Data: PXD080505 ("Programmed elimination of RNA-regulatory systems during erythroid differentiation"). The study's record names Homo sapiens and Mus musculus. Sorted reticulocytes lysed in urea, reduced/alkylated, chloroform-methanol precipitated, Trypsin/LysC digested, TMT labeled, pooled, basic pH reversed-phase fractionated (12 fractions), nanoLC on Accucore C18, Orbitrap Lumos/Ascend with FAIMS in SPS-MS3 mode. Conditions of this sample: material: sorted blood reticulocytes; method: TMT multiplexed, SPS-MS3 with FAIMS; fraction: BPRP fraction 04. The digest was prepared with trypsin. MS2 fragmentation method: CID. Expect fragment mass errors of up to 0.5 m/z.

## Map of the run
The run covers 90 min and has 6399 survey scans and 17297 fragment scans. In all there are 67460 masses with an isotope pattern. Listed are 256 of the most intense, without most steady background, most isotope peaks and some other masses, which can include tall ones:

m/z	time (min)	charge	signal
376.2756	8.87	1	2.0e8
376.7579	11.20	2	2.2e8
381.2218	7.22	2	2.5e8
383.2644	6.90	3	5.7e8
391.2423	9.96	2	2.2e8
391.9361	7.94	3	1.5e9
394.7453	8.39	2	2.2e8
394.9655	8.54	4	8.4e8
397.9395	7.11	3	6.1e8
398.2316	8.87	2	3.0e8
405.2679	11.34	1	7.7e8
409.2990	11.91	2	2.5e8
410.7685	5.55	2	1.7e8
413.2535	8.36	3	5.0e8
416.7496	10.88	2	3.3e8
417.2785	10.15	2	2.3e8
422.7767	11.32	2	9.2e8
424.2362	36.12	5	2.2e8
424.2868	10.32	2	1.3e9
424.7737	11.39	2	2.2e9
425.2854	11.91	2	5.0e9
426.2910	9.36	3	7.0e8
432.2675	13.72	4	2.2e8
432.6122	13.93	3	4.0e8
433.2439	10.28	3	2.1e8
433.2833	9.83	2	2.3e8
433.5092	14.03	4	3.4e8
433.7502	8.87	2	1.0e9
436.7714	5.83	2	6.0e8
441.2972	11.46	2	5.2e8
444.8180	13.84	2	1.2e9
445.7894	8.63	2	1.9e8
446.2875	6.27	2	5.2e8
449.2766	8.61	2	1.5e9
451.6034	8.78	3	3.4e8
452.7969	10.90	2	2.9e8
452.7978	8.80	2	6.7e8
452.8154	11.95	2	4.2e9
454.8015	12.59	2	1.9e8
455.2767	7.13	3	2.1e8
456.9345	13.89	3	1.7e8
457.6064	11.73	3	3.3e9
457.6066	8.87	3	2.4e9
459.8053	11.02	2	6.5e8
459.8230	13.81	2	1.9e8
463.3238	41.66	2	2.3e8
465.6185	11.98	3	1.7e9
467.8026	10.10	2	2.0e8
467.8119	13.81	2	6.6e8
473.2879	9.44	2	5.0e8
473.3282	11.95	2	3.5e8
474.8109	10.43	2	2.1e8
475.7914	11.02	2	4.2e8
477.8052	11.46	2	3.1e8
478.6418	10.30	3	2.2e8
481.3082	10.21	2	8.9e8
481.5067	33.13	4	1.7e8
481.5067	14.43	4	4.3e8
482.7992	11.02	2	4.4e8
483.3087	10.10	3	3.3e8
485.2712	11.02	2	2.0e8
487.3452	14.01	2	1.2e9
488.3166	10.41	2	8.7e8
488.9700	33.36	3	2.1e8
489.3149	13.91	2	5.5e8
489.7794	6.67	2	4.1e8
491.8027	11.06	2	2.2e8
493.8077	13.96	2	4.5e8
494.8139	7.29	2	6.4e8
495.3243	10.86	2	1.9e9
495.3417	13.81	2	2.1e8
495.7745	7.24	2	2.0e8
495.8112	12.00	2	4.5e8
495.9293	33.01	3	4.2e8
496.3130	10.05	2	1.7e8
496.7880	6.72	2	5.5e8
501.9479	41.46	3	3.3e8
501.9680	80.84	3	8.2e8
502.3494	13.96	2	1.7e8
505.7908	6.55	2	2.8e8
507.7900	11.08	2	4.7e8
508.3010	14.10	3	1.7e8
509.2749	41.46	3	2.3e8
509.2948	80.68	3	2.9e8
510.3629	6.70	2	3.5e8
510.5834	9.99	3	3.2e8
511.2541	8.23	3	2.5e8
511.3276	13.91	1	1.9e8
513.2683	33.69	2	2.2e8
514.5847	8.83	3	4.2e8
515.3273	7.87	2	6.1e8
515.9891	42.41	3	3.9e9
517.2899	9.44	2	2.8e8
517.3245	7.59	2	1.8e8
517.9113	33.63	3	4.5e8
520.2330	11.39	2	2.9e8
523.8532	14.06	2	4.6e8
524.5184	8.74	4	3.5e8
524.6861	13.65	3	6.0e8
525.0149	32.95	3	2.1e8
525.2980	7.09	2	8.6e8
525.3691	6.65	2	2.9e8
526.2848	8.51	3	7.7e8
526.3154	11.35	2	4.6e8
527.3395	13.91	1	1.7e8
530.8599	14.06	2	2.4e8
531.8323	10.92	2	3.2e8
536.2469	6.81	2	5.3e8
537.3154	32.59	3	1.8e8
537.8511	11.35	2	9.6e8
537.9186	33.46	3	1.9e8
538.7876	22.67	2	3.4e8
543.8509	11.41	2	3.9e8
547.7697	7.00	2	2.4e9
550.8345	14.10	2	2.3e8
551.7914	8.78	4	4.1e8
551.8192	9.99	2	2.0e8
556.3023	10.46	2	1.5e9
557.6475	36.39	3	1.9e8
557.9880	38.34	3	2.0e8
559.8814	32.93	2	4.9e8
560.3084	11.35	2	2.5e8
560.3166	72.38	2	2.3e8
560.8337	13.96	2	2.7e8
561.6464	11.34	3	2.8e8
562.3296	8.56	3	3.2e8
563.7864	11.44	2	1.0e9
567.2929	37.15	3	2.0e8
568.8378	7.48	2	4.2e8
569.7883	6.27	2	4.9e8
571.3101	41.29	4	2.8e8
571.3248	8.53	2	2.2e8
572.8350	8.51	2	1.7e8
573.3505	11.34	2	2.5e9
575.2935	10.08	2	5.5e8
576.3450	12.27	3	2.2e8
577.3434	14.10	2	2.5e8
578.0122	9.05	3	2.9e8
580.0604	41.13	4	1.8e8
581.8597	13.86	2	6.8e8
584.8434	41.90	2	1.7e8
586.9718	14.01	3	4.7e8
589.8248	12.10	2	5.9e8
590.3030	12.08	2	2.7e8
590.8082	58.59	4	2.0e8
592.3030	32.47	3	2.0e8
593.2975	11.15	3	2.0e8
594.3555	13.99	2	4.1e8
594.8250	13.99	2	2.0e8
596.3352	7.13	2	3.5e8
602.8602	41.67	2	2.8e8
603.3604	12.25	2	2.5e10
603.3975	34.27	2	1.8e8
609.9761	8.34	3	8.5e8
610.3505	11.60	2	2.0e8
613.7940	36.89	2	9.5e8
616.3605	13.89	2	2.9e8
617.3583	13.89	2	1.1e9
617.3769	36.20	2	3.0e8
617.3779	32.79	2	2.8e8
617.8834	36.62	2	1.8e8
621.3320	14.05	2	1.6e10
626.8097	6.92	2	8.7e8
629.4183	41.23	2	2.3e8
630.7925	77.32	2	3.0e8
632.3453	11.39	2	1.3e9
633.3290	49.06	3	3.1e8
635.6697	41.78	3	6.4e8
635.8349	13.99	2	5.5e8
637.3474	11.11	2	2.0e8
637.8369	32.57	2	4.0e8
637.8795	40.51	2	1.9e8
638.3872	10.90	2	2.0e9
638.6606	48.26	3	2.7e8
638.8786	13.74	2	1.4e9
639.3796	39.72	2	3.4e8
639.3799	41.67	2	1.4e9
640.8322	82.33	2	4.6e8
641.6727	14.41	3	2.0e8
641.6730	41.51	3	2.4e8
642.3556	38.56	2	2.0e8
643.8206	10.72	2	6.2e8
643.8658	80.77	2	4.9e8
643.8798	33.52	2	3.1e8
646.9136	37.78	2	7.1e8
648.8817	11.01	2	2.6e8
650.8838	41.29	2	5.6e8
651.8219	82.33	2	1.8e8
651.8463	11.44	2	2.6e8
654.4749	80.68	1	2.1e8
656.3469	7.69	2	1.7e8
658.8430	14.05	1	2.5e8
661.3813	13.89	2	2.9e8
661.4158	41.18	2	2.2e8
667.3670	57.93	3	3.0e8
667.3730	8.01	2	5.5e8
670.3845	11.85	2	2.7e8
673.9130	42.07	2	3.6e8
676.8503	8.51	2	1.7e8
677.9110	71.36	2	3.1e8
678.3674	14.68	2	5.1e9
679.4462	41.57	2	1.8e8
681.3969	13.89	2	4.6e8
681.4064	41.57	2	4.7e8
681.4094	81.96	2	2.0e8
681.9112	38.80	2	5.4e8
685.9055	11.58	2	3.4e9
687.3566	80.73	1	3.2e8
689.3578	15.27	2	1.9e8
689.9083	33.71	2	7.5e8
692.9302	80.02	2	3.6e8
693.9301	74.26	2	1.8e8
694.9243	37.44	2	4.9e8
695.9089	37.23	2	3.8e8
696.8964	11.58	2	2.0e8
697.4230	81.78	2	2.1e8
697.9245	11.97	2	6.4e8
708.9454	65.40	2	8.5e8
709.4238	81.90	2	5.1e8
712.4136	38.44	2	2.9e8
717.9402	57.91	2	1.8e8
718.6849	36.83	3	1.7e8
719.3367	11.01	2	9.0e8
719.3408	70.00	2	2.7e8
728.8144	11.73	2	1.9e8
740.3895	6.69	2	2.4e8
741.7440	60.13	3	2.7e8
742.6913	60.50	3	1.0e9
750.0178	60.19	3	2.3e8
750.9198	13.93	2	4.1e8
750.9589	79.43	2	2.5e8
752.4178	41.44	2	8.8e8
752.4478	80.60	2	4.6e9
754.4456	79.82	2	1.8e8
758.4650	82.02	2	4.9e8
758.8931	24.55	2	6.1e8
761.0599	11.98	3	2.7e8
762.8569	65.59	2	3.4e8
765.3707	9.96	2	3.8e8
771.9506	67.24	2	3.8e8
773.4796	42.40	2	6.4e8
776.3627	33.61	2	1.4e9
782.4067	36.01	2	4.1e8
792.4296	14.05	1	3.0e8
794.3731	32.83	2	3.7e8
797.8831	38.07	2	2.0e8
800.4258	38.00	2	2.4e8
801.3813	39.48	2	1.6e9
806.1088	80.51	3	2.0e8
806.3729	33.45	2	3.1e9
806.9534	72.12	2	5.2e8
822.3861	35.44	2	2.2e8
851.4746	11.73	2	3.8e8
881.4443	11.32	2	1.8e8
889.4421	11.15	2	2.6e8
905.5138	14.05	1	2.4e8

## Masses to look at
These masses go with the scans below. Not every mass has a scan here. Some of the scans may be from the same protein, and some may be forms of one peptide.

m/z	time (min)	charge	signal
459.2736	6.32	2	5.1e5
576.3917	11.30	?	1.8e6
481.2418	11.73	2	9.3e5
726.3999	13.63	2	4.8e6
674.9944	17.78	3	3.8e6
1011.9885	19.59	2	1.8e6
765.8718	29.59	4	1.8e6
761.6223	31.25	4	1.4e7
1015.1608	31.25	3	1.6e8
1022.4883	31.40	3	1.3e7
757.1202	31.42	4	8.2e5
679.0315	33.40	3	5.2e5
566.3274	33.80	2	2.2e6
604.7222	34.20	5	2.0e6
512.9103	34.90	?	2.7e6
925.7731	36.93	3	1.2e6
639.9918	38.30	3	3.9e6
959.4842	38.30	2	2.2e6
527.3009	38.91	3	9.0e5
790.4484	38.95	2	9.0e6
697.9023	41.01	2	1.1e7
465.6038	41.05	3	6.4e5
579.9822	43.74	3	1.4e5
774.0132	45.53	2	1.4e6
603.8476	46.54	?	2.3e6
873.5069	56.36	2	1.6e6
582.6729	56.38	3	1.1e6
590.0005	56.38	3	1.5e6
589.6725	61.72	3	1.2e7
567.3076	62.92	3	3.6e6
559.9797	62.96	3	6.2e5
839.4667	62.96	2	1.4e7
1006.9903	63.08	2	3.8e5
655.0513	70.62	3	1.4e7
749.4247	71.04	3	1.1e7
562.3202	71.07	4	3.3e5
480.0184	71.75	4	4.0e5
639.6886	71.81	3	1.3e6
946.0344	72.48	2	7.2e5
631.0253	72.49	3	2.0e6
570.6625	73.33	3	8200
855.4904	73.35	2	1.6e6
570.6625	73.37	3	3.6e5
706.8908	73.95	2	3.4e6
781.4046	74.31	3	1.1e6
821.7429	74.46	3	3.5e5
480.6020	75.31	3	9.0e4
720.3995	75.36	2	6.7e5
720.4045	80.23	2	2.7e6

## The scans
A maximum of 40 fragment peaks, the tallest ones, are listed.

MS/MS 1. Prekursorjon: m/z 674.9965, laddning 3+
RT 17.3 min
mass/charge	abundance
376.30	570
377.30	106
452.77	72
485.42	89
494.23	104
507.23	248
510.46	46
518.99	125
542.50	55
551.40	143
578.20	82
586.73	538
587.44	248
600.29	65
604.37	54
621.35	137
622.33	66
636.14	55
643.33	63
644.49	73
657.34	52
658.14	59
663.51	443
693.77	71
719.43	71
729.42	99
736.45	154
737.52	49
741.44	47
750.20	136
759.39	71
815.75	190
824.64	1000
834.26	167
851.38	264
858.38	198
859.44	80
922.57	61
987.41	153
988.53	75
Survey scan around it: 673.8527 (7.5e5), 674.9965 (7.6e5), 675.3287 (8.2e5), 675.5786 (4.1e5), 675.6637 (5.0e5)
Fragment ions:
y1	376.30
y1 isotope	377.30
b3	485.42
b7(2+)	494.23
y2	507.23
y7(2+)	518.99
b8(2+)	551.40
b9(2+)	586.73
b4	600.29
y3-17	604.37
y3	621.35
y3 isotope	622.33
b10(2+)	644.49
y4-17	719.43
b5	729.42
y4	736.45
y4 isotope	737.52
b13(2+)	824.64
y5	851.38
b6	858.38
b6 isotope	859.44
y6	922.57
b7	987.41
b7 isotope	988.53
Ranking:
1) (+229.16)-LAADEEENADN(+0.98)NMK(+229.16): fair, 80%
2) (+229.16)-LAADEEENADNN(+0.98)MK(+229.16): speculative, 15%
Too few site-determining ions to place the modification firmly.
Source protein: Transferrin receptor protein 1 (Tfrc, Q62351)

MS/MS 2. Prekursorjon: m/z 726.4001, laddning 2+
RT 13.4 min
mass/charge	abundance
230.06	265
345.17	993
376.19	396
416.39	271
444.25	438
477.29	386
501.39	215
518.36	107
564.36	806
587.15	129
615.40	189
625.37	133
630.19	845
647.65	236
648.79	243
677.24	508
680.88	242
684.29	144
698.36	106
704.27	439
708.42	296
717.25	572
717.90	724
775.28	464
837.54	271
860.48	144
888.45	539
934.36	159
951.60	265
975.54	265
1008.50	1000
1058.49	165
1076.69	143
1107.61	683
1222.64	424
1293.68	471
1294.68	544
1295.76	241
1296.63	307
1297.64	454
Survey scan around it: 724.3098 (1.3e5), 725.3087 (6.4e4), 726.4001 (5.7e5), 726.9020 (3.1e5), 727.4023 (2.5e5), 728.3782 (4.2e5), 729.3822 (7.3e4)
Fragment ions:
b1	345.17
y1	376.19
a2	416.39
b2	444.25
y2	477.29
b3	501.39
y3	564.36
b4	615.40
y4	677.24
precursor-18(2+)	717.25
b5	775.28
y5	837.54
a6	860.48
b6	888.45
y6	951.60
b7	975.54
y7	1008.50
b8-18	1058.49
y8	1107.61
Ranking:
1) (+229.16)-DVGNC(+57.02)ISTK(+229.16): firm, 99%
Source protein: Protein 4.2 (Epb42, P49222)

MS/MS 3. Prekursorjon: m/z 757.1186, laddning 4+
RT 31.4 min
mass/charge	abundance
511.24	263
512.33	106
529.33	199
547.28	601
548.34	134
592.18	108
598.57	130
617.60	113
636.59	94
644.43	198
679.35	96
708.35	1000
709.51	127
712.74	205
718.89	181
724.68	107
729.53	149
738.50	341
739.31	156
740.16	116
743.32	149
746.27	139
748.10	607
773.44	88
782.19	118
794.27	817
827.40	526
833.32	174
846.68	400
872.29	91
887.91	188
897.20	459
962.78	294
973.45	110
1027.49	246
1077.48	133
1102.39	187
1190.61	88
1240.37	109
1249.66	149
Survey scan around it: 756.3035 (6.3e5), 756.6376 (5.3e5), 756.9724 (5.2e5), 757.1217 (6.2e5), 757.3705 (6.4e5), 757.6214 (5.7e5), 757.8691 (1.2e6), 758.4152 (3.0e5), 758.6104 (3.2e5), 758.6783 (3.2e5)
Fragment ions:
y5-18	529.33
y5	547.28
y5 isotope	548.34
y11(2+)	617.60
b4	644.43
b9(2+)	738.50
y7	743.32
b5	773.44
b10(2+)	782.19
b11(2+)	846.68
y8	872.29
b12-18(2+)	887.91
b12(2+)	897.20
b13(2+)	962.78
y9	973.45
b14(2+)	1027.49
b15(2+)	1077.48
y10	1102.39
b17(2+)	1190.61
b18(2+)	1240.37
Ranking:
1) (+229.16)-LAETEETDK(+229.16)SETMETED(-18.01)VPTSSR: speculative, 35%
2) (+229.16)-LAETEETDK(+229.16)SETMETEDVPT(-18.01)SSR: speculative, 20%
3) (+229.16)-LAETEETDK(+229.16)SETMETEDVPTS(-18.01)SR: speculative, 10%
4) (+229.16)-LAETEETDK(+229.16)SETMETEDVPTSS(-18.01)R: speculative, 10%
Too few site-determining ions to place the modification firmly.
Source protein: Transferrin receptor protein 1 (Tfrc, Q62351), if the peptide is right

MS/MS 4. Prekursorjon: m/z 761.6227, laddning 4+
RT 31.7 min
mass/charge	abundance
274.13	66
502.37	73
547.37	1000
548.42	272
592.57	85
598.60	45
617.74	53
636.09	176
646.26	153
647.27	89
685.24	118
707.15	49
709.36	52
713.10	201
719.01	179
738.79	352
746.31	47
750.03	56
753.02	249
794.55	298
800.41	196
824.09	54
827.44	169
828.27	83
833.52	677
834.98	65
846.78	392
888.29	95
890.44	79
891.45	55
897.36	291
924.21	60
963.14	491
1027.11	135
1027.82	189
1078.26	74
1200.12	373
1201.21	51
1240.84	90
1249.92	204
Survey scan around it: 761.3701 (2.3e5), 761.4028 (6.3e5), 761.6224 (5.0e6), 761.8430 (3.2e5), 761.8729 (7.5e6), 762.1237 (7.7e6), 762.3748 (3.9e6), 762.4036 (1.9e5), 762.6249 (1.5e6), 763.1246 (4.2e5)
Fragment ions:
y5(2+)	274.13
b7(2+)	502.37
y5	547.37
y5 isotope	548.42
y6	646.26
b9(2+)	738.79
b11(2+)	846.78
y8	890.44
y8 isotope	891.45
b12(2+)	897.36
b14(2+)	1027.11
Ranking:
1) (+229.16)-LAETEETDK(+229.16)SETMETEDVPTSSR: good, 90%
Source protein: Transferrin receptor protein 1 (Tfrc, Q62351)

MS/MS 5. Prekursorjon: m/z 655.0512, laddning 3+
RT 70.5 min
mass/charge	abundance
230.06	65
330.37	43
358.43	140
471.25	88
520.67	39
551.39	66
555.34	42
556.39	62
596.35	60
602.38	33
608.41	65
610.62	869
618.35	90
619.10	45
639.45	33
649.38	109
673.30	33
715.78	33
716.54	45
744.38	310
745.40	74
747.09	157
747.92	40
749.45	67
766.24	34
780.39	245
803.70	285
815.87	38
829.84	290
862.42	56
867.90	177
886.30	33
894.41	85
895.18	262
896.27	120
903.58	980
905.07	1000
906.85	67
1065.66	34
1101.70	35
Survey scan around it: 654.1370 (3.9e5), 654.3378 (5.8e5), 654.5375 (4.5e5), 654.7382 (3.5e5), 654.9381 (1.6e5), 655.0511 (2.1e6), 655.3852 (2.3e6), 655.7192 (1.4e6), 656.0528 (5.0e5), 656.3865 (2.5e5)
Fragment ions:
b2	471.25
y7(2+)	551.39
b6(2+)	610.62
b3	618.35
precursor-18(3+)	649.38
y9(2+)	673.30
y6	744.38
y6 isotope	745.40
y10(2+)	747.09
b4	749.45
b9(2+)	780.39
y11(2+)	803.70
b10(2+)	829.84
b5	862.42
b11(2+)	895.18
y7	1101.70
Ranking:
1) (+229.16)-QLFMLK(+229.16)PNQVMR: firm, 99%
Source protein: Protein 4.2 (Epb42, P49222)

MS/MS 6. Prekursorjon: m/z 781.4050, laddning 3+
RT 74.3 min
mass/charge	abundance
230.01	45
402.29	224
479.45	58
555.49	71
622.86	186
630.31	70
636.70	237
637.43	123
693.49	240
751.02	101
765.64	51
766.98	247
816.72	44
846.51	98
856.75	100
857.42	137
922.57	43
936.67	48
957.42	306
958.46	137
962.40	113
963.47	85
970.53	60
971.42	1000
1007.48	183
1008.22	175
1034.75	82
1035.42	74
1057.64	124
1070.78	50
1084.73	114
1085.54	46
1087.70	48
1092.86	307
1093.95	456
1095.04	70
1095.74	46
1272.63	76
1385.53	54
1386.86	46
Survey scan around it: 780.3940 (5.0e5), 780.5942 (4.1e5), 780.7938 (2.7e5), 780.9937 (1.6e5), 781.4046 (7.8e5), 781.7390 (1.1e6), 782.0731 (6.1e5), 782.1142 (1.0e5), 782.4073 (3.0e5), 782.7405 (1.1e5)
Fragment ions: none
Ranking: not identified

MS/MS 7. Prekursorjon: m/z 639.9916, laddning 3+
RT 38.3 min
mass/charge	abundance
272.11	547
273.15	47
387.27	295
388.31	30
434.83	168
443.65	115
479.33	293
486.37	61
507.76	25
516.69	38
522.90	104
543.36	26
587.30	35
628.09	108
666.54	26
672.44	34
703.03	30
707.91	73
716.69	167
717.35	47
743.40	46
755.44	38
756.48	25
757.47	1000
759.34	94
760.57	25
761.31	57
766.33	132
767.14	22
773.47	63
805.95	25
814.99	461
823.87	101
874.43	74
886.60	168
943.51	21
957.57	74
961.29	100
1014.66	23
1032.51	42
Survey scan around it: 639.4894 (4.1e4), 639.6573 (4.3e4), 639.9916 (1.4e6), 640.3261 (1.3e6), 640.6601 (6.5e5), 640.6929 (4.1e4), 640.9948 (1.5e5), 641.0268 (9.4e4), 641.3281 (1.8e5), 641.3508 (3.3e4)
Fragment ions:
y2	272.11
y3	387.27
y3 isotope	388.31
b7(2+)	479.33
y4	486.37
y10-18(2+)	507.76
y10(2+)	516.69
b8(2+)	522.90
b3	543.36
y5	587.30
b11(2+)	666.54
b4	672.44
b12-18(2+)	707.91
b12(2+)	716.69
b5-18	755.44
b13-18(2+)	757.47
y7	759.34
b13(2+)	766.33
b5	773.47
b14-18(2+)	814.99
b14(2+)	823.87
y8	874.43
b6	886.60
b7	957.57
y10	1032.51
Ranking:
1) (+229.16)-ELAETIASDDGTVDPR: firm, 99%
Source protein: Clustered mitochondria protein homolog (Cluh, Q5SW19)

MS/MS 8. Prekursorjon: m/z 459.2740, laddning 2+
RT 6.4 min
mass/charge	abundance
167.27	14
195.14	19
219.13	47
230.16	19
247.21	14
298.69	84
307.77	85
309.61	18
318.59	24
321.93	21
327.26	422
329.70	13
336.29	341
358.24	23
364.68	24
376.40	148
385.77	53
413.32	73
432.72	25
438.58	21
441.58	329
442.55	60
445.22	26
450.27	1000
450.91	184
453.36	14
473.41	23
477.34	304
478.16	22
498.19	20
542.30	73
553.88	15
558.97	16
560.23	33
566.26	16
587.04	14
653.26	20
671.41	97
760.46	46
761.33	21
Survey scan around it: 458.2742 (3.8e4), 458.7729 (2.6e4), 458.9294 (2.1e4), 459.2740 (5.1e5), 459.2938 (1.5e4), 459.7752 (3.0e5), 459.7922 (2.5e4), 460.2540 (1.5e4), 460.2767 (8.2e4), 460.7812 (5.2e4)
Fragment ions: none
Ranking: no peptide assigned

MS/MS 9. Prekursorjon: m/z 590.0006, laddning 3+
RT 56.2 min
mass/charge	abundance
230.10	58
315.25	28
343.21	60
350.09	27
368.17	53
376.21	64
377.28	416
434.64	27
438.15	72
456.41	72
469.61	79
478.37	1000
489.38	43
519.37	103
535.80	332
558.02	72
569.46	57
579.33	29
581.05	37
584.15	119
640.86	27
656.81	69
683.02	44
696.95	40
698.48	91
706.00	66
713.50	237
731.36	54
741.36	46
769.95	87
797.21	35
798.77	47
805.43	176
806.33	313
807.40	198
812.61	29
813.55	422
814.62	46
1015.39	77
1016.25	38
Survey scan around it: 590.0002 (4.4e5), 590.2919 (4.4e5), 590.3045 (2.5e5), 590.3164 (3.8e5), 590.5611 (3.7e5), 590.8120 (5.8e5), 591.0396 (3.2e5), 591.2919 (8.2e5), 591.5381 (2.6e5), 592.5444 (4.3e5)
Fragment ions:
a1	315.25
b1	343.21
y1	376.21
b2	456.41
y6(2+)	478.37
y2	489.38
b7(2+)	519.37
y7(2+)	535.80
b3	569.46
precursor-18(3+)	584.15
y9(2+)	656.81
b10(2+)	696.95
b4	698.48
y10(2+) or y4-18	713.50
y4	731.36
b5	813.55
b5 isotope	814.62
Ranking:
1) (+229.16)-ILIEDSDQNLK(+229.16) with a sodium ion in place of a proton (+21.982 Da) (unlocalised): good, 90%
Source protein: AP-3 complex subunit delta-1 (Ap3d1, O54774)

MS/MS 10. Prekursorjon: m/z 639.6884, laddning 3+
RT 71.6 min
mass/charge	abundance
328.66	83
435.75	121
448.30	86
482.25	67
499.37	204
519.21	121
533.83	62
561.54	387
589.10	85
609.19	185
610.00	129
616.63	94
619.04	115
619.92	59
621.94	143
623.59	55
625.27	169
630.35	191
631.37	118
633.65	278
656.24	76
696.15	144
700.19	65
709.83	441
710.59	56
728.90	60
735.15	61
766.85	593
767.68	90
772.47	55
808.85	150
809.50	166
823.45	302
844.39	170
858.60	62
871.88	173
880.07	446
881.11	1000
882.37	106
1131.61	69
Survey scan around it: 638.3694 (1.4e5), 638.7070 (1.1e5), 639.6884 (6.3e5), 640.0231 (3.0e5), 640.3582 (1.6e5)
Fragment ions:
b4(2+)	328.66
b6(2+)	435.75
b2	448.30
y4-17	482.25
y4	499.37
b3	519.21
b11-18(2+)	625.27
b4	656.24
y13(2+)	700.19
b12(2+)	709.83
b13(2+)	766.85
y15(2+)	808.85
b14(2+)	823.45
y7-18	858.60
b15(2+)	871.88
y11-17	1131.61
Ranking:
1) (+229.16)-AFAHITGGGLLENIPR and a sodium ion in place of a proton (+21.982 Da), position not fixed by the fragments: good, 90%
Source protein: Trifunctional purine biosynthetic protein adenosine-3 (Gart, Q64737)

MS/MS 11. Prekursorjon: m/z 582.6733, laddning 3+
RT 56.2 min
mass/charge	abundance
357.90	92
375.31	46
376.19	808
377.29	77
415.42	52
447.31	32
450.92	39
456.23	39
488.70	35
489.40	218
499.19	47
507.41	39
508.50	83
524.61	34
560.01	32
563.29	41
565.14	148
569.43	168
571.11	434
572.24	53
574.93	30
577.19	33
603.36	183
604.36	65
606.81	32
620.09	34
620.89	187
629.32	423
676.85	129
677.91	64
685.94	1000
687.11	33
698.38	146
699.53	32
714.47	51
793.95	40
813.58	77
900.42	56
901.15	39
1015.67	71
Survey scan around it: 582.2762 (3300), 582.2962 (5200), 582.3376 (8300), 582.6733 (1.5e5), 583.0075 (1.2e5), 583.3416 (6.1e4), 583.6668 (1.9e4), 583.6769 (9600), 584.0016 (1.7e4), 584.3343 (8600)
Against scan 9, this peptide measures about 21.98 Da lighter. Shared peaks include scan 9's b2, b3, b4, b5, y1 and y2. Moved by the same mass, divided by the ion's charge: that scan's b7(2+) to 508.50, b10(2+) to 685.94.
Fragment ions:
y1	376.19
y1 isotope	377.29
b6(2+)	450.92
b2	456.23
y2	489.40
b7(2+)	508.50
b3	569.43
y3	603.36
y3 isotope	604.36
b9(2+)	629.32
b10-18(2+)	676.85
b10(2+)	685.94
b4	698.38
b4 isotope	699.53
y4-17	714.47
b5	813.58
b6	900.42
b7	1015.67
Ranking:
1) (+229.16)-ILIEDSDQNLK(+229.16): firm, 99%
Source protein: AP-3 complex subunit delta-1 (Ap3d1, O54774)

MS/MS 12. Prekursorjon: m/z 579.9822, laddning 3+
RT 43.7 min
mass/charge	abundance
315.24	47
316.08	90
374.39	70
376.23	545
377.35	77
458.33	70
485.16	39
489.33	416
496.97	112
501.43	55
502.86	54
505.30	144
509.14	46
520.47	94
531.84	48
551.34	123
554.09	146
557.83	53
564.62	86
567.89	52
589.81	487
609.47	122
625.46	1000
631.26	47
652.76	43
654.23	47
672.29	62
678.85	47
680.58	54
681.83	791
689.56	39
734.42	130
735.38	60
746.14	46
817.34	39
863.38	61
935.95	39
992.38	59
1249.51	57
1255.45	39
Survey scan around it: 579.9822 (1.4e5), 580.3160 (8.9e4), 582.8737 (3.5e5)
Fragment ions:
y4(2+)	316.08
y1	376.23
y1 isotope	377.35
y2	489.33
y7(2+)	502.86
b7(2+)	554.09
b8(2+)	589.81
b9(2+)	625.46
y4	631.26
b10(2+)	681.83
b4	734.42
b4 isotope	735.38
b5	863.38
b9	1249.51
Ranking:
1) (+229.16)-EEFVEDEAALK(+229.16): firm, 98%
Source protein: Protein unc-45 homolog A (Unc45a, Q99KD5)

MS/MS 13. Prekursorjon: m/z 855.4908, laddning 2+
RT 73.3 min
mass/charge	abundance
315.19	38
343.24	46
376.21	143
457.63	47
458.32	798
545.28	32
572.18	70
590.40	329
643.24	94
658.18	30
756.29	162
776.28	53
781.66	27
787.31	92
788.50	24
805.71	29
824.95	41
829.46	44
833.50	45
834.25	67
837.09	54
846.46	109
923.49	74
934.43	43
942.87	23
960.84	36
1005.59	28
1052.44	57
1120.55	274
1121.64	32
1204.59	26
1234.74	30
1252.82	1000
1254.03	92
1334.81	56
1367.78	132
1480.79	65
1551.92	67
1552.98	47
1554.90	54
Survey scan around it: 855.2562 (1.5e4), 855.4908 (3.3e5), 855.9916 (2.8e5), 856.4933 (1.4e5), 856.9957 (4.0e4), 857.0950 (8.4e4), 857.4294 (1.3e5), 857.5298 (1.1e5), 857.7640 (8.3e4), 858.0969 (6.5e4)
Fragment ions:
a1	315.19
b1	343.24
y1	376.21
b2	458.32
b3	545.28
y3	590.40
y5	776.28
b5	787.31
b5 isotope	788.50
precursor-18(2+)	846.46
y6	923.49
b6	934.43
b7	1005.59
y7	1052.44
b8	1120.55
b8 isotope	1121.64
b9-17	1204.59
y9-18	1234.74
y9	1252.82
b10	1334.81
y10	1367.78
Ranking:
1) (+229.16)-LN(+0.98)SIEFADTIK(+229.16): firm, 99%
Source protein: Transferrin receptor protein 1 (Tfrc, Q62351)

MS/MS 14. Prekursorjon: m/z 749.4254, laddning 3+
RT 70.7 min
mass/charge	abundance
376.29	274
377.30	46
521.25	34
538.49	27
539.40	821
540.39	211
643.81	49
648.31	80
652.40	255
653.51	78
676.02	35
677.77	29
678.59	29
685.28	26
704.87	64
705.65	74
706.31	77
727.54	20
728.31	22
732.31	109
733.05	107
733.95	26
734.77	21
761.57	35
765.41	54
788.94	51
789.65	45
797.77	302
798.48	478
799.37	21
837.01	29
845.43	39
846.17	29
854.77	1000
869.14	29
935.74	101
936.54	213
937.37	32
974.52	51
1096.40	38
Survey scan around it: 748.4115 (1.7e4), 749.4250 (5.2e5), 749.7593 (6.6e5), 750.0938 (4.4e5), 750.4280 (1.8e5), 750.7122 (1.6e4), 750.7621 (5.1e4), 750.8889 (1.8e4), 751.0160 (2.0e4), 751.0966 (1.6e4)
Fragment ions:
y1	376.29
y1 isotope	377.30
y2-18	521.25
y2	539.40
y2 isotope	540.39
y3	652.40
y3 isotope	653.51
b15-18(2+)	732.31
y12(2+)	761.57
y4	765.41
b16-18(2+)	788.94
b16(2+)	797.77
b17(2+)	854.77
y14(2+)	869.14
b18(2+)	935.74
Ranking:
1) SVLPISQTQAAQEGALLYK(+229.16): firm, 99%
Source protein: Protein 4.2 (Epb42, P49222)

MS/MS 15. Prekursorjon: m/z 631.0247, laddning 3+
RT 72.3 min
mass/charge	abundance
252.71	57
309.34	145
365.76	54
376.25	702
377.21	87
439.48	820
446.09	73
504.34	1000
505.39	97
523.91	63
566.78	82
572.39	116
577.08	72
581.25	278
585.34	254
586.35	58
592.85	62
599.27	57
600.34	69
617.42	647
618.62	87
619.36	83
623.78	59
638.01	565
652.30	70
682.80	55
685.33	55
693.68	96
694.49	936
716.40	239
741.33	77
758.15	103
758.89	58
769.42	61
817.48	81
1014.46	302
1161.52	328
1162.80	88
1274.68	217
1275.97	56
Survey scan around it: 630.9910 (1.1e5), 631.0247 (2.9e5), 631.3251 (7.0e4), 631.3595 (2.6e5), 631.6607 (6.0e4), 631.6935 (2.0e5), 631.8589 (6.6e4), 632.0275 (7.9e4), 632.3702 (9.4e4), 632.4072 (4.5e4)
Fragment ions:
y2(2+)	252.71
y3(2+)	309.34
y4(2+)	365.76
y1	376.25
y1 isotope	377.21
y2	504.34
y2 isotope	505.39
b7(2+)	523.91
b8-18(2+)	572.39
b8(2+)	581.25
b3	585.34
b3 isotope	586.35
y3-17	600.34
y3	617.42
b9(2+)	638.01
b10-18(2+)	685.33
b10(2+)	694.49
b4	716.40
y11-18(2+) or b11(2+)	758.15
b5	817.48
b8	1161.52
b9	1274.68
Ranking:
1) (+229.16)-ELIMTNDDILQK(+229.16): firm, 99%
Source protein: Armadillo repeat-containing protein 8 (Armc8, Q9DBR3)

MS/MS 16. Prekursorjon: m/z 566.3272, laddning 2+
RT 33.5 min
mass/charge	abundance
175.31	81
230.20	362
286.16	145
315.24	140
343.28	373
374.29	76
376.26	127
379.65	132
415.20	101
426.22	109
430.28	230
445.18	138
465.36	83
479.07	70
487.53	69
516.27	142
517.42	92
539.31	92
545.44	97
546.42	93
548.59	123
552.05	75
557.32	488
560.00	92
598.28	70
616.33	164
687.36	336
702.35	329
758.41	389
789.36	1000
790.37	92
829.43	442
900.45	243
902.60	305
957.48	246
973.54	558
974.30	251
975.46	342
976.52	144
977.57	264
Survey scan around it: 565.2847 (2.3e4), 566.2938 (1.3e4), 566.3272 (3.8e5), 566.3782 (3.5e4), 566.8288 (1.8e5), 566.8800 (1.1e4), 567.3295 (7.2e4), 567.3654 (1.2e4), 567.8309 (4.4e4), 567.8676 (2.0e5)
Fragment ions:
y3-17	286.16
a1	315.24
b1	343.28
y4	374.29
b2	430.28
y5	445.18
y6	516.27
precursor-18(2+)	557.32
b3-18	598.28
b3	616.33
b4	687.36
y7	702.35
b5	758.41
y8	789.36
y8 isotope	790.37
b6	829.43
b7	900.45
b8	957.48
Ranking:
1) (+229.16)-LSWAAAAGR: firm, 99%
Source protein: Ubiquitin carboxyl-terminal hydrolase 24 (Usp24, B1AY13)

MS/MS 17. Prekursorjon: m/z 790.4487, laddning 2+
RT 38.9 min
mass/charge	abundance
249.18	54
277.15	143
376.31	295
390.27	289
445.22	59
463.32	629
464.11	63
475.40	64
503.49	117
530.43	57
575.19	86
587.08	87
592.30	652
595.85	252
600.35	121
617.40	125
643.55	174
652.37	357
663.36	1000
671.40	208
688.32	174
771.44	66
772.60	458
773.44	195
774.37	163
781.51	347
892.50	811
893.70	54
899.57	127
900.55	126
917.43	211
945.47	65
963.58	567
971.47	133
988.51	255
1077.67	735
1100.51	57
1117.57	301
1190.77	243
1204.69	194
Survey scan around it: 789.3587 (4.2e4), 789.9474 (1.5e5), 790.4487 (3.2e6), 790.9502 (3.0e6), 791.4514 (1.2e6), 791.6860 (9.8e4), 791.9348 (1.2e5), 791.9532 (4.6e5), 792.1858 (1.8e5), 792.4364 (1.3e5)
Fragment ions:
a2	249.18
b2	277.15
y1	376.31
b3	390.27
y2-18	445.22
y2	463.32
a4	475.40
b4	503.49
y8-18(2+)	530.43
y9-18(2+)	587.08
y3	592.30
y9(2+)	595.85
b5-17	600.35
b5	617.40
y10-18(2+)	643.55
y10(2+)	652.37
y4	663.36
b6-17	671.40
b6	688.32
b7-18	771.44
precursor-18(2+)	781.51
y6	892.50
b8-18	899.57
b8	917.43
y7-18	945.47
y7	963.58
b9-17	971.47
b9	988.51
y8	1077.67
b10-17	1100.51
b10	1117.57
y9	1190.77
b11	1204.69
Ranking:
1) YLILNATQAESK(+229.16): firm, 99%
Source protein: 14-3-3 protein beta/alpha (Ywhab, Q9CQV8)

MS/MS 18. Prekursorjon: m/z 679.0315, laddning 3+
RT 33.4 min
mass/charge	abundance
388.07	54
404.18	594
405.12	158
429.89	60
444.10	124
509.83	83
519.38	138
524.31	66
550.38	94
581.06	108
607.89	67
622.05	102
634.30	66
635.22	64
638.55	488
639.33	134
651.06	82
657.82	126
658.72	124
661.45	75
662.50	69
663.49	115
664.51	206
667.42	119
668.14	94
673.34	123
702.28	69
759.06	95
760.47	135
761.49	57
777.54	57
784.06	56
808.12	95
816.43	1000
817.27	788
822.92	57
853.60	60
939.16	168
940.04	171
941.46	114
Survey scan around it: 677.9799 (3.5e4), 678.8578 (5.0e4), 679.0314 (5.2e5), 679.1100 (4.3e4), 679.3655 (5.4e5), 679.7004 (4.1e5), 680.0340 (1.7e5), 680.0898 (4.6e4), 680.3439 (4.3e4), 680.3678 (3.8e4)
Fragment ions:
y4	404.18
y4 isotope	405.12
b3(2+)	444.10
y5	519.38
b5(2+)	581.06
b6(2+)	638.55
precursor-18(3+)	673.34
b8(2+)	759.06
y7	760.47
y7 isotope	761.49
b9(2+)	816.43
Ranking:
1) (+229.16)-K(+229.16)WLC(+57.02)NDQIDAGTR: firm, 99%
Source protein: Protein unc-45 homolog A (Unc45a, Q99KD5)

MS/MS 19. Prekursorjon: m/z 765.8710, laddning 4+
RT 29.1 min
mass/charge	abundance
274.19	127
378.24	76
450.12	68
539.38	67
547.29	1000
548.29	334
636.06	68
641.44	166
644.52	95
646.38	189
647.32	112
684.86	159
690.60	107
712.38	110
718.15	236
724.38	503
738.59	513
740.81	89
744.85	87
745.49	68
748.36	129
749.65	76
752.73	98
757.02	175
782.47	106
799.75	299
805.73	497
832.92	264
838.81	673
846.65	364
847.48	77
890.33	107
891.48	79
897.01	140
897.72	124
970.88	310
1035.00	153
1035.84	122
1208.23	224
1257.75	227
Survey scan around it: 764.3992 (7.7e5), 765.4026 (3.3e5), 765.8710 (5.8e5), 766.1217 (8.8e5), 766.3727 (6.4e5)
Fragment ions:
y5(2+)	274.19
y4	450.12
y5	547.29
y5 isotope	548.29
b4	644.52
y6	646.38
y12(2+)	684.86
b9(2+)	738.59
y13-17(2+) or y13-18(2+)	740.81
a5	745.49
y13(2+)	749.65
b11(2+)	846.65
y8	890.33
y8 isotope	891.48
b12(2+)	897.01
b13(2+)	970.88
b14(2+)	1035.00
Ranking:
1) (+229.16)-LAETEETDK(+229.16)SETM(+15.99)ETEDVPTSSR as its M+1 isotope: firm, 99%
Source protein: Transferrin receptor protein 1 (Tfrc, Q62351)

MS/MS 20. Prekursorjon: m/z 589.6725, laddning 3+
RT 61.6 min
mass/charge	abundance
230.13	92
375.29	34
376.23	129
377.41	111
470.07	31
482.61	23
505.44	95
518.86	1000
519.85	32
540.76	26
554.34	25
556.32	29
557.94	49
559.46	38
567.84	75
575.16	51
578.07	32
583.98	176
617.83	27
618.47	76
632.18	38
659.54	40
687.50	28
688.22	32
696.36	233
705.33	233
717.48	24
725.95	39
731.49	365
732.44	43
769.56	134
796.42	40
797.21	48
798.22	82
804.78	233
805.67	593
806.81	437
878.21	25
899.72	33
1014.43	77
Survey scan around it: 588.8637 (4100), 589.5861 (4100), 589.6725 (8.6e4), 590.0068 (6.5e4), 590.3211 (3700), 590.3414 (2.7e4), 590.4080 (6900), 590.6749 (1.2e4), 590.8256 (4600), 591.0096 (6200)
Fragment ions:
y1	376.23
y2	505.44
b7(2+)	518.86
y7(2+)	540.76
b3	559.46
precursor-18(3+)	583.98
y3	618.47
b10(2+)	696.36
y10(2+)	725.95
y4	731.49
y4 isotope	732.44
b6	899.72
Ranking:
1) (+229.16)-SNQQLVDIIEK(+229.16) + a sodium ion in place of a proton (+21.982 Da) (site open): good, 90%
Source protein: Proteasome activator complex subunit 3 (Psme3, P61290)

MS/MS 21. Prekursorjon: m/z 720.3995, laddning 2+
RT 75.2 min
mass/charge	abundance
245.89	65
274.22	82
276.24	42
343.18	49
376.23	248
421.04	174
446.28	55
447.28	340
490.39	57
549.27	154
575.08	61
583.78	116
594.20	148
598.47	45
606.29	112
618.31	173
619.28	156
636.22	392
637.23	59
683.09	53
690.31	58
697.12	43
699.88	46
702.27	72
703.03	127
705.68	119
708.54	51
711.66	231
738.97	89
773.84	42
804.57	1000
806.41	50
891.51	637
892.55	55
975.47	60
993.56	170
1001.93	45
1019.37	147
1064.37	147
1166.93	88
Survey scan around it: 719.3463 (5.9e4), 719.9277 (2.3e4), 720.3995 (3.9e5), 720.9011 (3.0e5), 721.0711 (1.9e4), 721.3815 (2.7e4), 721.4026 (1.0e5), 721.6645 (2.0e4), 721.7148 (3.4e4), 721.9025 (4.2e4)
Fragment ions:
a2	245.89
b2	274.22
y1	376.23
b3	421.04
y6(2+)	446.28
y2	447.28
b4	549.27
y8(2+)	583.78
y3	594.20
b5-18	618.31
b5	636.22
b5 isotope	637.23
y4-17	690.31
precursor-18(2+)	711.66
y5	804.57
y6	891.51
y6 isotope	892.55
b8-18	975.47
b8	993.56
y7	1019.37
b9	1064.37
y8	1166.93
Ranking:
1) C(+57.02)LFQSPLFAK(+229.16): firm, 99%
Source protein: Histone-arginine methyltransferase CARM1 (Carm1, Q9WVG6)

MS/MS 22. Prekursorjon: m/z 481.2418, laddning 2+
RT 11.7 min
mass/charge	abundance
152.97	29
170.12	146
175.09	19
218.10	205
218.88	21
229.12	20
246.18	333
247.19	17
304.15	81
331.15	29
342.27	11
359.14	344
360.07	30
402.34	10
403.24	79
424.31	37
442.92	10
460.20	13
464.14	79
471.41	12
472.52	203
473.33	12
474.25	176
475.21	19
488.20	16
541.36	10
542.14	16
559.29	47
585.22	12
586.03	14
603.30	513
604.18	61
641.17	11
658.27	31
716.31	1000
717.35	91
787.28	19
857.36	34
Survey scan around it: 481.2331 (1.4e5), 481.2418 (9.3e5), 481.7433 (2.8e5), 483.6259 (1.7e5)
Fragment ions:
y1	175.09
a2	218.10
b2-17	229.12
b2	246.18
y2	304.15
a3	331.15
b3	359.14
b3 isotope	360.07
y3	403.24
y7(2+)	424.31
precursor-18(2+)	472.52
y4	474.25
y4 isotope	475.21
b4	488.20
b5	559.29
y5	603.30
y5 isotope	604.18
b6	658.27
y6	716.31
y6 isotope	717.35
Ranking:
1) NMLEAVER: firm, 99%
Source protein: Oxysterol-binding protein-related protein 1 (Osbpl1a, Q91XL9)

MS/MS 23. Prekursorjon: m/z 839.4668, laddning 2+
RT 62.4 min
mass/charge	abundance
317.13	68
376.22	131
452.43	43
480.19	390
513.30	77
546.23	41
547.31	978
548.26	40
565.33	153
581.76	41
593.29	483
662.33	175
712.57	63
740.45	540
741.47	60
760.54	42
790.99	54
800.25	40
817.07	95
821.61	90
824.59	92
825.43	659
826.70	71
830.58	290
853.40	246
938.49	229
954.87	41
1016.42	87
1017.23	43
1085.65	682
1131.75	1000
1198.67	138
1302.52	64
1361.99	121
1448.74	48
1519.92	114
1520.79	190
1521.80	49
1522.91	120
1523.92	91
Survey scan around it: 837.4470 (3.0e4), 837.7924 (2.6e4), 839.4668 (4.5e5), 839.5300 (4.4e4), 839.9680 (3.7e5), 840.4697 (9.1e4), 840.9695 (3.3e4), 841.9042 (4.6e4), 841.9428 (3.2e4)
Fragment ions:
b1	317.13
y1	376.22
a2	452.43
b2	480.19
y3	547.31
y3 isotope	548.26
a3	565.33
b3	593.29
y4	662.33
b4	740.45
b4 isotope	741.47
y5	825.43
precursor-18(2+)	830.58
b5	853.40
y6	938.49
b6	1016.42
b6 isotope	1017.23
y7	1085.65
b7	1131.75
y8	1198.67
b9	1302.52
Ranking:
1) (+229.16)-SYIFIYDGNK(+229.16): firm, 99%
Source protein: Leukocyte surface antigen CD47 (Cd47, Q61735)

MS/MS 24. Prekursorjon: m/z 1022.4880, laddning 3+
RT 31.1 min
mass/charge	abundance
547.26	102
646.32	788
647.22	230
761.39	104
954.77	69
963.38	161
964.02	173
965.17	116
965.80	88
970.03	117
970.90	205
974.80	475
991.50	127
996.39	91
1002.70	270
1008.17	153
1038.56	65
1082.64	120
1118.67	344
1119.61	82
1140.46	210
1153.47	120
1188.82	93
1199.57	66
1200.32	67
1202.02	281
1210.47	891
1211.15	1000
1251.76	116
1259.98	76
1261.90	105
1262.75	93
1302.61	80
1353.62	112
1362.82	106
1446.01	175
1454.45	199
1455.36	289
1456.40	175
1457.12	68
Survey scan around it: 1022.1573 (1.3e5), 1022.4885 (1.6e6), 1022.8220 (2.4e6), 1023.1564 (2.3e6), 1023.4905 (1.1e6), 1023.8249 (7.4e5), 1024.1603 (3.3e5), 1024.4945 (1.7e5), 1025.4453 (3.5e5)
Fragment ions:
y5	547.26
y6	646.32
y6 isotope	647.22
y7	761.39
y15(2+)	974.80
y9	991.50
y17(2+)	1082.64
b8	1118.67
b8 isotope	1119.61
b16(2+)	1153.47
b17(2+)	1210.47
b18(2+)	1259.98
y20(2+)	1261.90
b22(2+)	1446.01
Ranking:
1) (+229.16)-LAETEETDK(+229.16)SETMETEDVPTSSR and a sodium ion in place of a proton (+21.982 Da), position not fixed by the fragments: tentative, 40%
Source protein: Transferrin receptor protein 1 (Tfrc, Q62351), if the peptide is right

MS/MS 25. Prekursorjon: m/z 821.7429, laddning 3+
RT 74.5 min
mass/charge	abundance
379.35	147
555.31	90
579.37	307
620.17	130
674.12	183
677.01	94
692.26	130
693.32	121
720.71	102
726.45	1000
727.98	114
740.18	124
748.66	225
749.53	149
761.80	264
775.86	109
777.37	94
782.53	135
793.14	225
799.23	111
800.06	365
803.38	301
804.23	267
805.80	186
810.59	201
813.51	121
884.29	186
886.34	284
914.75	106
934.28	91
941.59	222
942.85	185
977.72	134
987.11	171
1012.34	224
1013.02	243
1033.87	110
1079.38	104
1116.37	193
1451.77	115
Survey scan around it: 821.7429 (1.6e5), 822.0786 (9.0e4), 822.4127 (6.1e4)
Fragment ions:
y3	379.35
b8(2+)	555.31
y5	579.37
y12(2+)	726.45
y13(2+)	761.80
y7	805.80
b13(2+)	886.34
b14-18(2+)	934.28
b6	941.59
b14(2+)	942.85
b15-18(2+)	977.72
y12	1451.77
Ranking:
1) (+229.16)-MHNSLEAPM(+15.99)QNC(+57.02)IISIFGR: firm, 99%
Source protein: Protein 4.2 (Epb42, P49222)

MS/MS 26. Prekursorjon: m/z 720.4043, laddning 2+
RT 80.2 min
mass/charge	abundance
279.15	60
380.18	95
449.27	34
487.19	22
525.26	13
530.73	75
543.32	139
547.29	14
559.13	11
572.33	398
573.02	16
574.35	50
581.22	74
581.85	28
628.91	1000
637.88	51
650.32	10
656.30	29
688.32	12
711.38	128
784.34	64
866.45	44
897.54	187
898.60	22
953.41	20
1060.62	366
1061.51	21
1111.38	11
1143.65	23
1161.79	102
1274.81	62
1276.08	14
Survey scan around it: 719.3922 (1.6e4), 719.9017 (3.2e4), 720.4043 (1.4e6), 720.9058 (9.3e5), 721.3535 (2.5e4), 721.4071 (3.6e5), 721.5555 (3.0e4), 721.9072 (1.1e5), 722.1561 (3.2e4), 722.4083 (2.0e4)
Fragment ions:
y2	279.15
y3	380.18
b3	487.19
y4-18	525.26
y4	543.32
b4	574.35
y5	656.30
precursor-18(2+)	711.38
b6	784.34
y7	866.45
b7	897.54
b7 isotope	898.60
b8	1060.62
b8 isotope	1061.51
b9-18	1143.65
b9	1161.79
b10	1274.81
Ranking:
1) (+229.16)-VSASPLLYTLM(+15.99): firm, 99%
Source protein: Transferrin receptor protein 1 (Tfrc, Q62351)

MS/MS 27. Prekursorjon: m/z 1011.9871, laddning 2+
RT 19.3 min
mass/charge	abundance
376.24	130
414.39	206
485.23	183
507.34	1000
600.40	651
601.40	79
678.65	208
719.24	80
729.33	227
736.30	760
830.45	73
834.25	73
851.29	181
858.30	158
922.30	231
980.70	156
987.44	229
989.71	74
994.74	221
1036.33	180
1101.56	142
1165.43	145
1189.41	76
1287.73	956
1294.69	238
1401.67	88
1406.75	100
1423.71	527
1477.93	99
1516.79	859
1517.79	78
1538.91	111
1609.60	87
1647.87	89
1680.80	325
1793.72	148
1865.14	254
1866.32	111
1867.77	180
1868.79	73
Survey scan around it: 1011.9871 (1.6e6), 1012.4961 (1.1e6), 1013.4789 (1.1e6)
Fragment ions:
y1	376.24
b2	414.39
b3	485.23
y2	507.34
b4	600.40
b4 isotope	601.40
y4-17	719.24
b5	729.33
y4	736.30
a6	830.45
y5-17	834.25
y5	851.29
b6	858.30
y6	922.30
b7	987.44
y7	1036.33
b8	1101.56
y8	1165.43
b10	1287.73
y9	1294.69
b11	1401.67
y10	1423.71
b12	1516.79
b12 isotope	1517.79
y11	1538.91
y12	1609.60
b13	1647.87
y13	1680.80
Ranking:
1) (+229.16)-LAADEEENADNN(+0.98)MK(+229.16): firm, 99%
Source protein: Transferrin receptor protein 1 (Tfrc, Q62351)

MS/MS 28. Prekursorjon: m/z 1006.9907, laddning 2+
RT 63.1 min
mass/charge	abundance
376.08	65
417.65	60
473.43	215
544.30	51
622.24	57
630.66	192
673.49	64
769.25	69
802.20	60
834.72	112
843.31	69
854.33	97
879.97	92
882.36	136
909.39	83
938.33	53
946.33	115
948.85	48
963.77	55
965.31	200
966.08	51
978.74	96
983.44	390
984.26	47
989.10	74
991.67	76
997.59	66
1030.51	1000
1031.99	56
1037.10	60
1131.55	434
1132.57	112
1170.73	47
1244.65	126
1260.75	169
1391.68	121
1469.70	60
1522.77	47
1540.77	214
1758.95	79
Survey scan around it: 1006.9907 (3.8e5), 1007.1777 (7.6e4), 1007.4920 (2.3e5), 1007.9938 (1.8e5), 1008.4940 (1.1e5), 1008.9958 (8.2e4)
Fragment ions:
y2	473.43
y3	544.30
b5	622.24
y4	673.49
b6	769.25
a7	854.33
b7	882.36
b8-18	965.31
b8	983.44
b8 isotope	984.26
y7	1030.51
y8	1131.55
y8 isotope	1132.57
y9	1244.65
y10	1391.68
b12	1469.70
b13	1540.77
Ranking:
1) AEEYEFLTPMEEAPK(+229.16): firm, 99%
Source protein: Rho GDP-dissociation inhibitor 1 (Arhgdia, Q99PT1)

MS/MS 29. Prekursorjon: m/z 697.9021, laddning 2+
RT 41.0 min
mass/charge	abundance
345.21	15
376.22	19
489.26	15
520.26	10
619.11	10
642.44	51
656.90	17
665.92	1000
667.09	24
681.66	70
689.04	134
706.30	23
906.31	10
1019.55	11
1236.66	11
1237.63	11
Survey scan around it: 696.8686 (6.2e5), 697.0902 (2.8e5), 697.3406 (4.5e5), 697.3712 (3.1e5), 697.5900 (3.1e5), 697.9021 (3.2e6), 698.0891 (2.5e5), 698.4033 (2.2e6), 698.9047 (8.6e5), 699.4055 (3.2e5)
Fragment ions:
y1	376.22
y2	489.26
precursor-18(2+)	689.04
b4	706.30
b6	906.31
b7	1019.55
Ranking:
1) (+229.16)-DVM(+15.99)DLSLK(+229.16): good, 90%
Source protein: Protein 4.2 (Epb42, P49222)

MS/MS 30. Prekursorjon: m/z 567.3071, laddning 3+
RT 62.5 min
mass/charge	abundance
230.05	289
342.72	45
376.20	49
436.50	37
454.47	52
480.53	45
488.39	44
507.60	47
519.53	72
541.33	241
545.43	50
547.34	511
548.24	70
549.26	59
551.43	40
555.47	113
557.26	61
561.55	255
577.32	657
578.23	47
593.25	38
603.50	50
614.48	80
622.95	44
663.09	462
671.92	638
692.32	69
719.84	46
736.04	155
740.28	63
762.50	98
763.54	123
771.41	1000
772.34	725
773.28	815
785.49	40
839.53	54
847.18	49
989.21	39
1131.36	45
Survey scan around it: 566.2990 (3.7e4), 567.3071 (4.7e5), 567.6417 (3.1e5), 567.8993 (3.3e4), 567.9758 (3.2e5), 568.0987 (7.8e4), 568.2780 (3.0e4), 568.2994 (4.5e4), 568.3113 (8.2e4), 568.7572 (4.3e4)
Fragment ions:
y4(2+)	342.72
y1	376.20
y7-18(2+)	545.43
y3	547.34
y3 isotope	548.24
precursor-18(3+)	561.55
b7(2+)	577.32
b3	593.25
b9(2+)	663.09
y9(2+)	692.32
b4	740.28
Ranking:
1) (+229.16)-SYIFIYDGNK(+229.16) with a sodium ion in place of a proton (+21.982 Da) (unlocalised): tentative, 40%
Source protein: Leukocyte surface antigen CD47 (Cd47, Q61735), if the peptide is right

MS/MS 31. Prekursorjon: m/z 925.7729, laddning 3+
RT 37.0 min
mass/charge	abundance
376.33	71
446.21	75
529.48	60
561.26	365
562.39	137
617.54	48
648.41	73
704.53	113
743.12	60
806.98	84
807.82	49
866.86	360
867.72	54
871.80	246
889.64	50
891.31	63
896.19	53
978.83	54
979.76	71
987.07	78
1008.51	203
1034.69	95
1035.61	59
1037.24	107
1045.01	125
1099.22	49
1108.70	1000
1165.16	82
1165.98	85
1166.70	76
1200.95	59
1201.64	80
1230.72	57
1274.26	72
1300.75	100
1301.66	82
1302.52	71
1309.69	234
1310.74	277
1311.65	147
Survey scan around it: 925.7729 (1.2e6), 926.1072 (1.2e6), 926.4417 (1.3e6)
Fragment ions:
y1	376.33
b3	561.26
b3 isotope	562.39
y4	617.54
b4	648.41
y5	704.53
b13(2+)	806.98
y15(2+)	866.86
b14(2+)	871.80
y17(2+)	979.76
b17(2+)	987.07
y9	1034.69
y9 isotope	1035.61
y20-18(2+)	1099.22
b20(2+)	1108.70
b21(2+)	1165.16
y21(2+)	1165.98
Ranking:
1) (+229.16)-SEDSIGPEAGC(+57.02)EEEGSSVSGLAK(+229.16), carrying a sodium ion in place of a proton (+21.982 Da) at an undetermined site: tentative, 40%
Source protein: Clustered mitochondria protein homolog (Cluh, Q5SW19), if the peptide is right

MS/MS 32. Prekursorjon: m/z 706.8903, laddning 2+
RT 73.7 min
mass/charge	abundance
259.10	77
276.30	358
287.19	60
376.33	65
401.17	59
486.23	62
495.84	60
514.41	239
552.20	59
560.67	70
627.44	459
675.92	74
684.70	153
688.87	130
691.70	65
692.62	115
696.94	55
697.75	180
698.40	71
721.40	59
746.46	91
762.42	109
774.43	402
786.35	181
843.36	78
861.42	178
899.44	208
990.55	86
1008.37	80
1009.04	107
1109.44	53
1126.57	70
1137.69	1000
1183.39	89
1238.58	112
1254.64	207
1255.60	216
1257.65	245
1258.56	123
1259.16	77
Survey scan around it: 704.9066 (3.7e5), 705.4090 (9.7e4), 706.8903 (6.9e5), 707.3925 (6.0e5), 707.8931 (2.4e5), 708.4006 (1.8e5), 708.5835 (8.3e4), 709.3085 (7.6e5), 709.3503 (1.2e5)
Fragment ions:
y2	276.30
b1	287.19
b2	401.17
a3	486.23
b3	514.41
y4	552.20
b4	627.44
precursor-18(2+)	697.75
a5	746.46
b5	774.43
y6	786.35
b6-18	843.36
b6	861.42
y7	899.44
b7-18	990.55
b7	1008.37
y9-17	1109.44
y9	1126.57
b8	1137.69
b9	1238.58
Ranking:
1) (+229.16)-GNLLFSFETR: firm, 99%
Source protein: Sesquipedalian-2 (Pheta2, Q14B98)

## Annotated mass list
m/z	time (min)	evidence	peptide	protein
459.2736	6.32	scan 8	not assigned	-
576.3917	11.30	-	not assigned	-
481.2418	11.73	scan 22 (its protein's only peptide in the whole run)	NMLEAVER	Osbpl1a (rests on one peptide)
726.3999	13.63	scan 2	(+229.16)-DVGNC(+57.02)ISTK(+229.16)	Epb42
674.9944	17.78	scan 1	(+229.16)-LAADEEENADN(+0.98)NMK(+229.16) (site uncertain)	Tfrc
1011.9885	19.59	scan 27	(+229.16)-LAADEEENADNN(+0.98)MK(+229.16)	Tfrc
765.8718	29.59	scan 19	(+229.16)-LAETEETDK(+229.16)SETM(+15.99)ETEDVPTSSR as its M+1 isotope	Tfrc
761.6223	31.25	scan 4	(+229.16)-LAETEETDK(+229.16)SETMETEDVPTSSR	Tfrc
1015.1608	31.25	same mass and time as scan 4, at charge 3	(+229.16)-LAETEETDK(+229.16)SETMETEDVPTSSR	Tfrc
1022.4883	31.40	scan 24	(+229.16)-LAETEETDK(+229.16)SETMETEDVPTSSR and a sodium ion in place of a proton (+21.982 Da), position not fixed by the fragments (only a guess)	Tfrc, if the peptide is right
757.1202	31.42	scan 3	(+229.16)-LAETEETDK(+229.16)SETMETED(-18.01)VPTSSR (only a guess)	Tfrc, if the peptide is right
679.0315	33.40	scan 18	(+229.16)-K(+229.16)WLC(+57.02)NDQIDAGTR	Unc45a
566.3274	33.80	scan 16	(+229.16)-LSWAAAAGR	Usp24
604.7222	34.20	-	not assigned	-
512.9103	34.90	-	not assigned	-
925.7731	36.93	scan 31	(+229.16)-SEDSIGPEAGC(+57.02)EEEGSSVSGLAK(+229.16) plus a sodium ion in place of a proton (+21.982 Da), site not determined (only a guess)	Cluh, if the peptide is right
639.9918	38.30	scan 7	(+229.16)-ELAETIASDDGTVDPR	Cluh
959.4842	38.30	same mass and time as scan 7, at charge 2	(+229.16)-ELAETIASDDGTVDPR	Cluh
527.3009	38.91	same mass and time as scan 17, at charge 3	YLILNATQAESK(+229.16)	Ywhab
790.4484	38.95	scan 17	YLILNATQAESK(+229.16)	Ywhab
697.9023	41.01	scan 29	(+229.16)-DVM(+15.99)DLSLK(+229.16)	Epb42
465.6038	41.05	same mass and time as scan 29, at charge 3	(+229.16)-DVM(+15.99)DLSLK(+229.16)	Epb42
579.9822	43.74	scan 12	(+229.16)-EEFVEDEAALK(+229.16)	Unc45a
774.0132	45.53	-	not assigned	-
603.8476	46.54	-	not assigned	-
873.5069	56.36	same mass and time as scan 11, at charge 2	(+229.16)-ILIEDSDQNLK(+229.16)	Ap3d1
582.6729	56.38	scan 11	(+229.16)-ILIEDSDQNLK(+229.16)	Ap3d1
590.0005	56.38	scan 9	(+229.16)-ILIEDSDQNLK(+229.16) and a sodium ion in place of a proton (+21.982 Da), position not fixed by the fragments	Ap3d1
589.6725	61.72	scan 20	(+229.16)-SNQQLVDIIEK(+229.16) with a sodium ion in place of a proton (+21.982 Da) (unlocalised)	Psme3
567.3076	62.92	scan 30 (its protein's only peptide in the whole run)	(+229.16)-SYIFIYDGNK(+229.16) and a sodium ion in place of a proton (+21.982 Da), position not fixed by the fragments (only a guess)	Cd47, if the peptide is right (rests on one peptide)
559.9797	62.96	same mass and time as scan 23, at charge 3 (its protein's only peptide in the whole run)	(+229.16)-SYIFIYDGNK(+229.16)	Cd47 (rests on one peptide)
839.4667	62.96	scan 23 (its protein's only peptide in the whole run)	(+229.16)-SYIFIYDGNK(+229.16)	Cd47 (rests on one peptide)
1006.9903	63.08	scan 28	AEEYEFLTPMEEAPK(+229.16)	Arhgdia
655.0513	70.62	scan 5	(+229.16)-QLFMLK(+229.16)PNQVMR	Epb42
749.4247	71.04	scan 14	SVLPISQTQAAQEGALLYK(+229.16)	Epb42
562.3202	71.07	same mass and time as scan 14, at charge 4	SVLPISQTQAAQEGALLYK(+229.16)	Epb42
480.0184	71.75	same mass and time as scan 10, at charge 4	(+229.16)-AFAHITGGGLLENIPR with a sodium ion in place of a proton (+21.982 Da); the site is not settled	Gart
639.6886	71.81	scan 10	(+229.16)-AFAHITGGGLLENIPR plus a sodium ion in place of a proton (+21.982 Da), site not determined	Gart
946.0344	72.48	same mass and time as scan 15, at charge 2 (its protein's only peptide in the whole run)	(+229.16)-ELIMTNDDILQK(+229.16)	Armc8 (rests on one peptide)
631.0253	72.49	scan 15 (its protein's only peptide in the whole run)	(+229.16)-ELIMTNDDILQK(+229.16)	Armc8 (rests on one peptide)
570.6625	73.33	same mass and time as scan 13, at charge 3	(+229.16)-LN(+0.98)SIEFADTIK(+229.16)	Tfrc
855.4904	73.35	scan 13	(+229.16)-LN(+0.98)SIEFADTIK(+229.16)	Tfrc
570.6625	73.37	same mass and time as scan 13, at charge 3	(+229.16)-LN(+0.98)SIEFADTIK(+229.16)	Tfrc
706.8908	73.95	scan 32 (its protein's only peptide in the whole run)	(+229.16)-GNLLFSFETR	Pheta2 (rests on one peptide)
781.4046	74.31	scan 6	not assigned	-
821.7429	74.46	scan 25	(+229.16)-MHNSLEAPM(+15.99)QNC(+57.02)IISIFGR	Epb42
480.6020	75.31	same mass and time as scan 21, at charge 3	C(+57.02)LFQSPLFAK(+229.16)	Carm1
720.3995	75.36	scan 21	C(+57.02)LFQSPLFAK(+229.16)	Carm1
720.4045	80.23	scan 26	(+229.16)-VSASPLLYTLM(+15.99)	Tfrc

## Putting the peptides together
- Scans 1, 4, 13, 19, 26 and 27: 4 peptides of Transferrin receptor protein 1 (Tfrc, Q62351). These scans cover residues 40-53, 101-123, 137-147 and 499-509 of its 763 residues. Scans 3 and 24 may belong here too.
- Scans 2, 5, 14, 25 and 29: 5 peptides of Protein 4.2 (Epb42, P49222). These scans cover residues 187-194, 226-244, 413-421, 531-542 and 610-628 of its 691 residues.
- Scans 12 and 18: 2 peptides of Protein unc-45 homolog A (Unc45a, Q99KD5). These scans cover residues 532-544 and 562-572 of its 944 residues.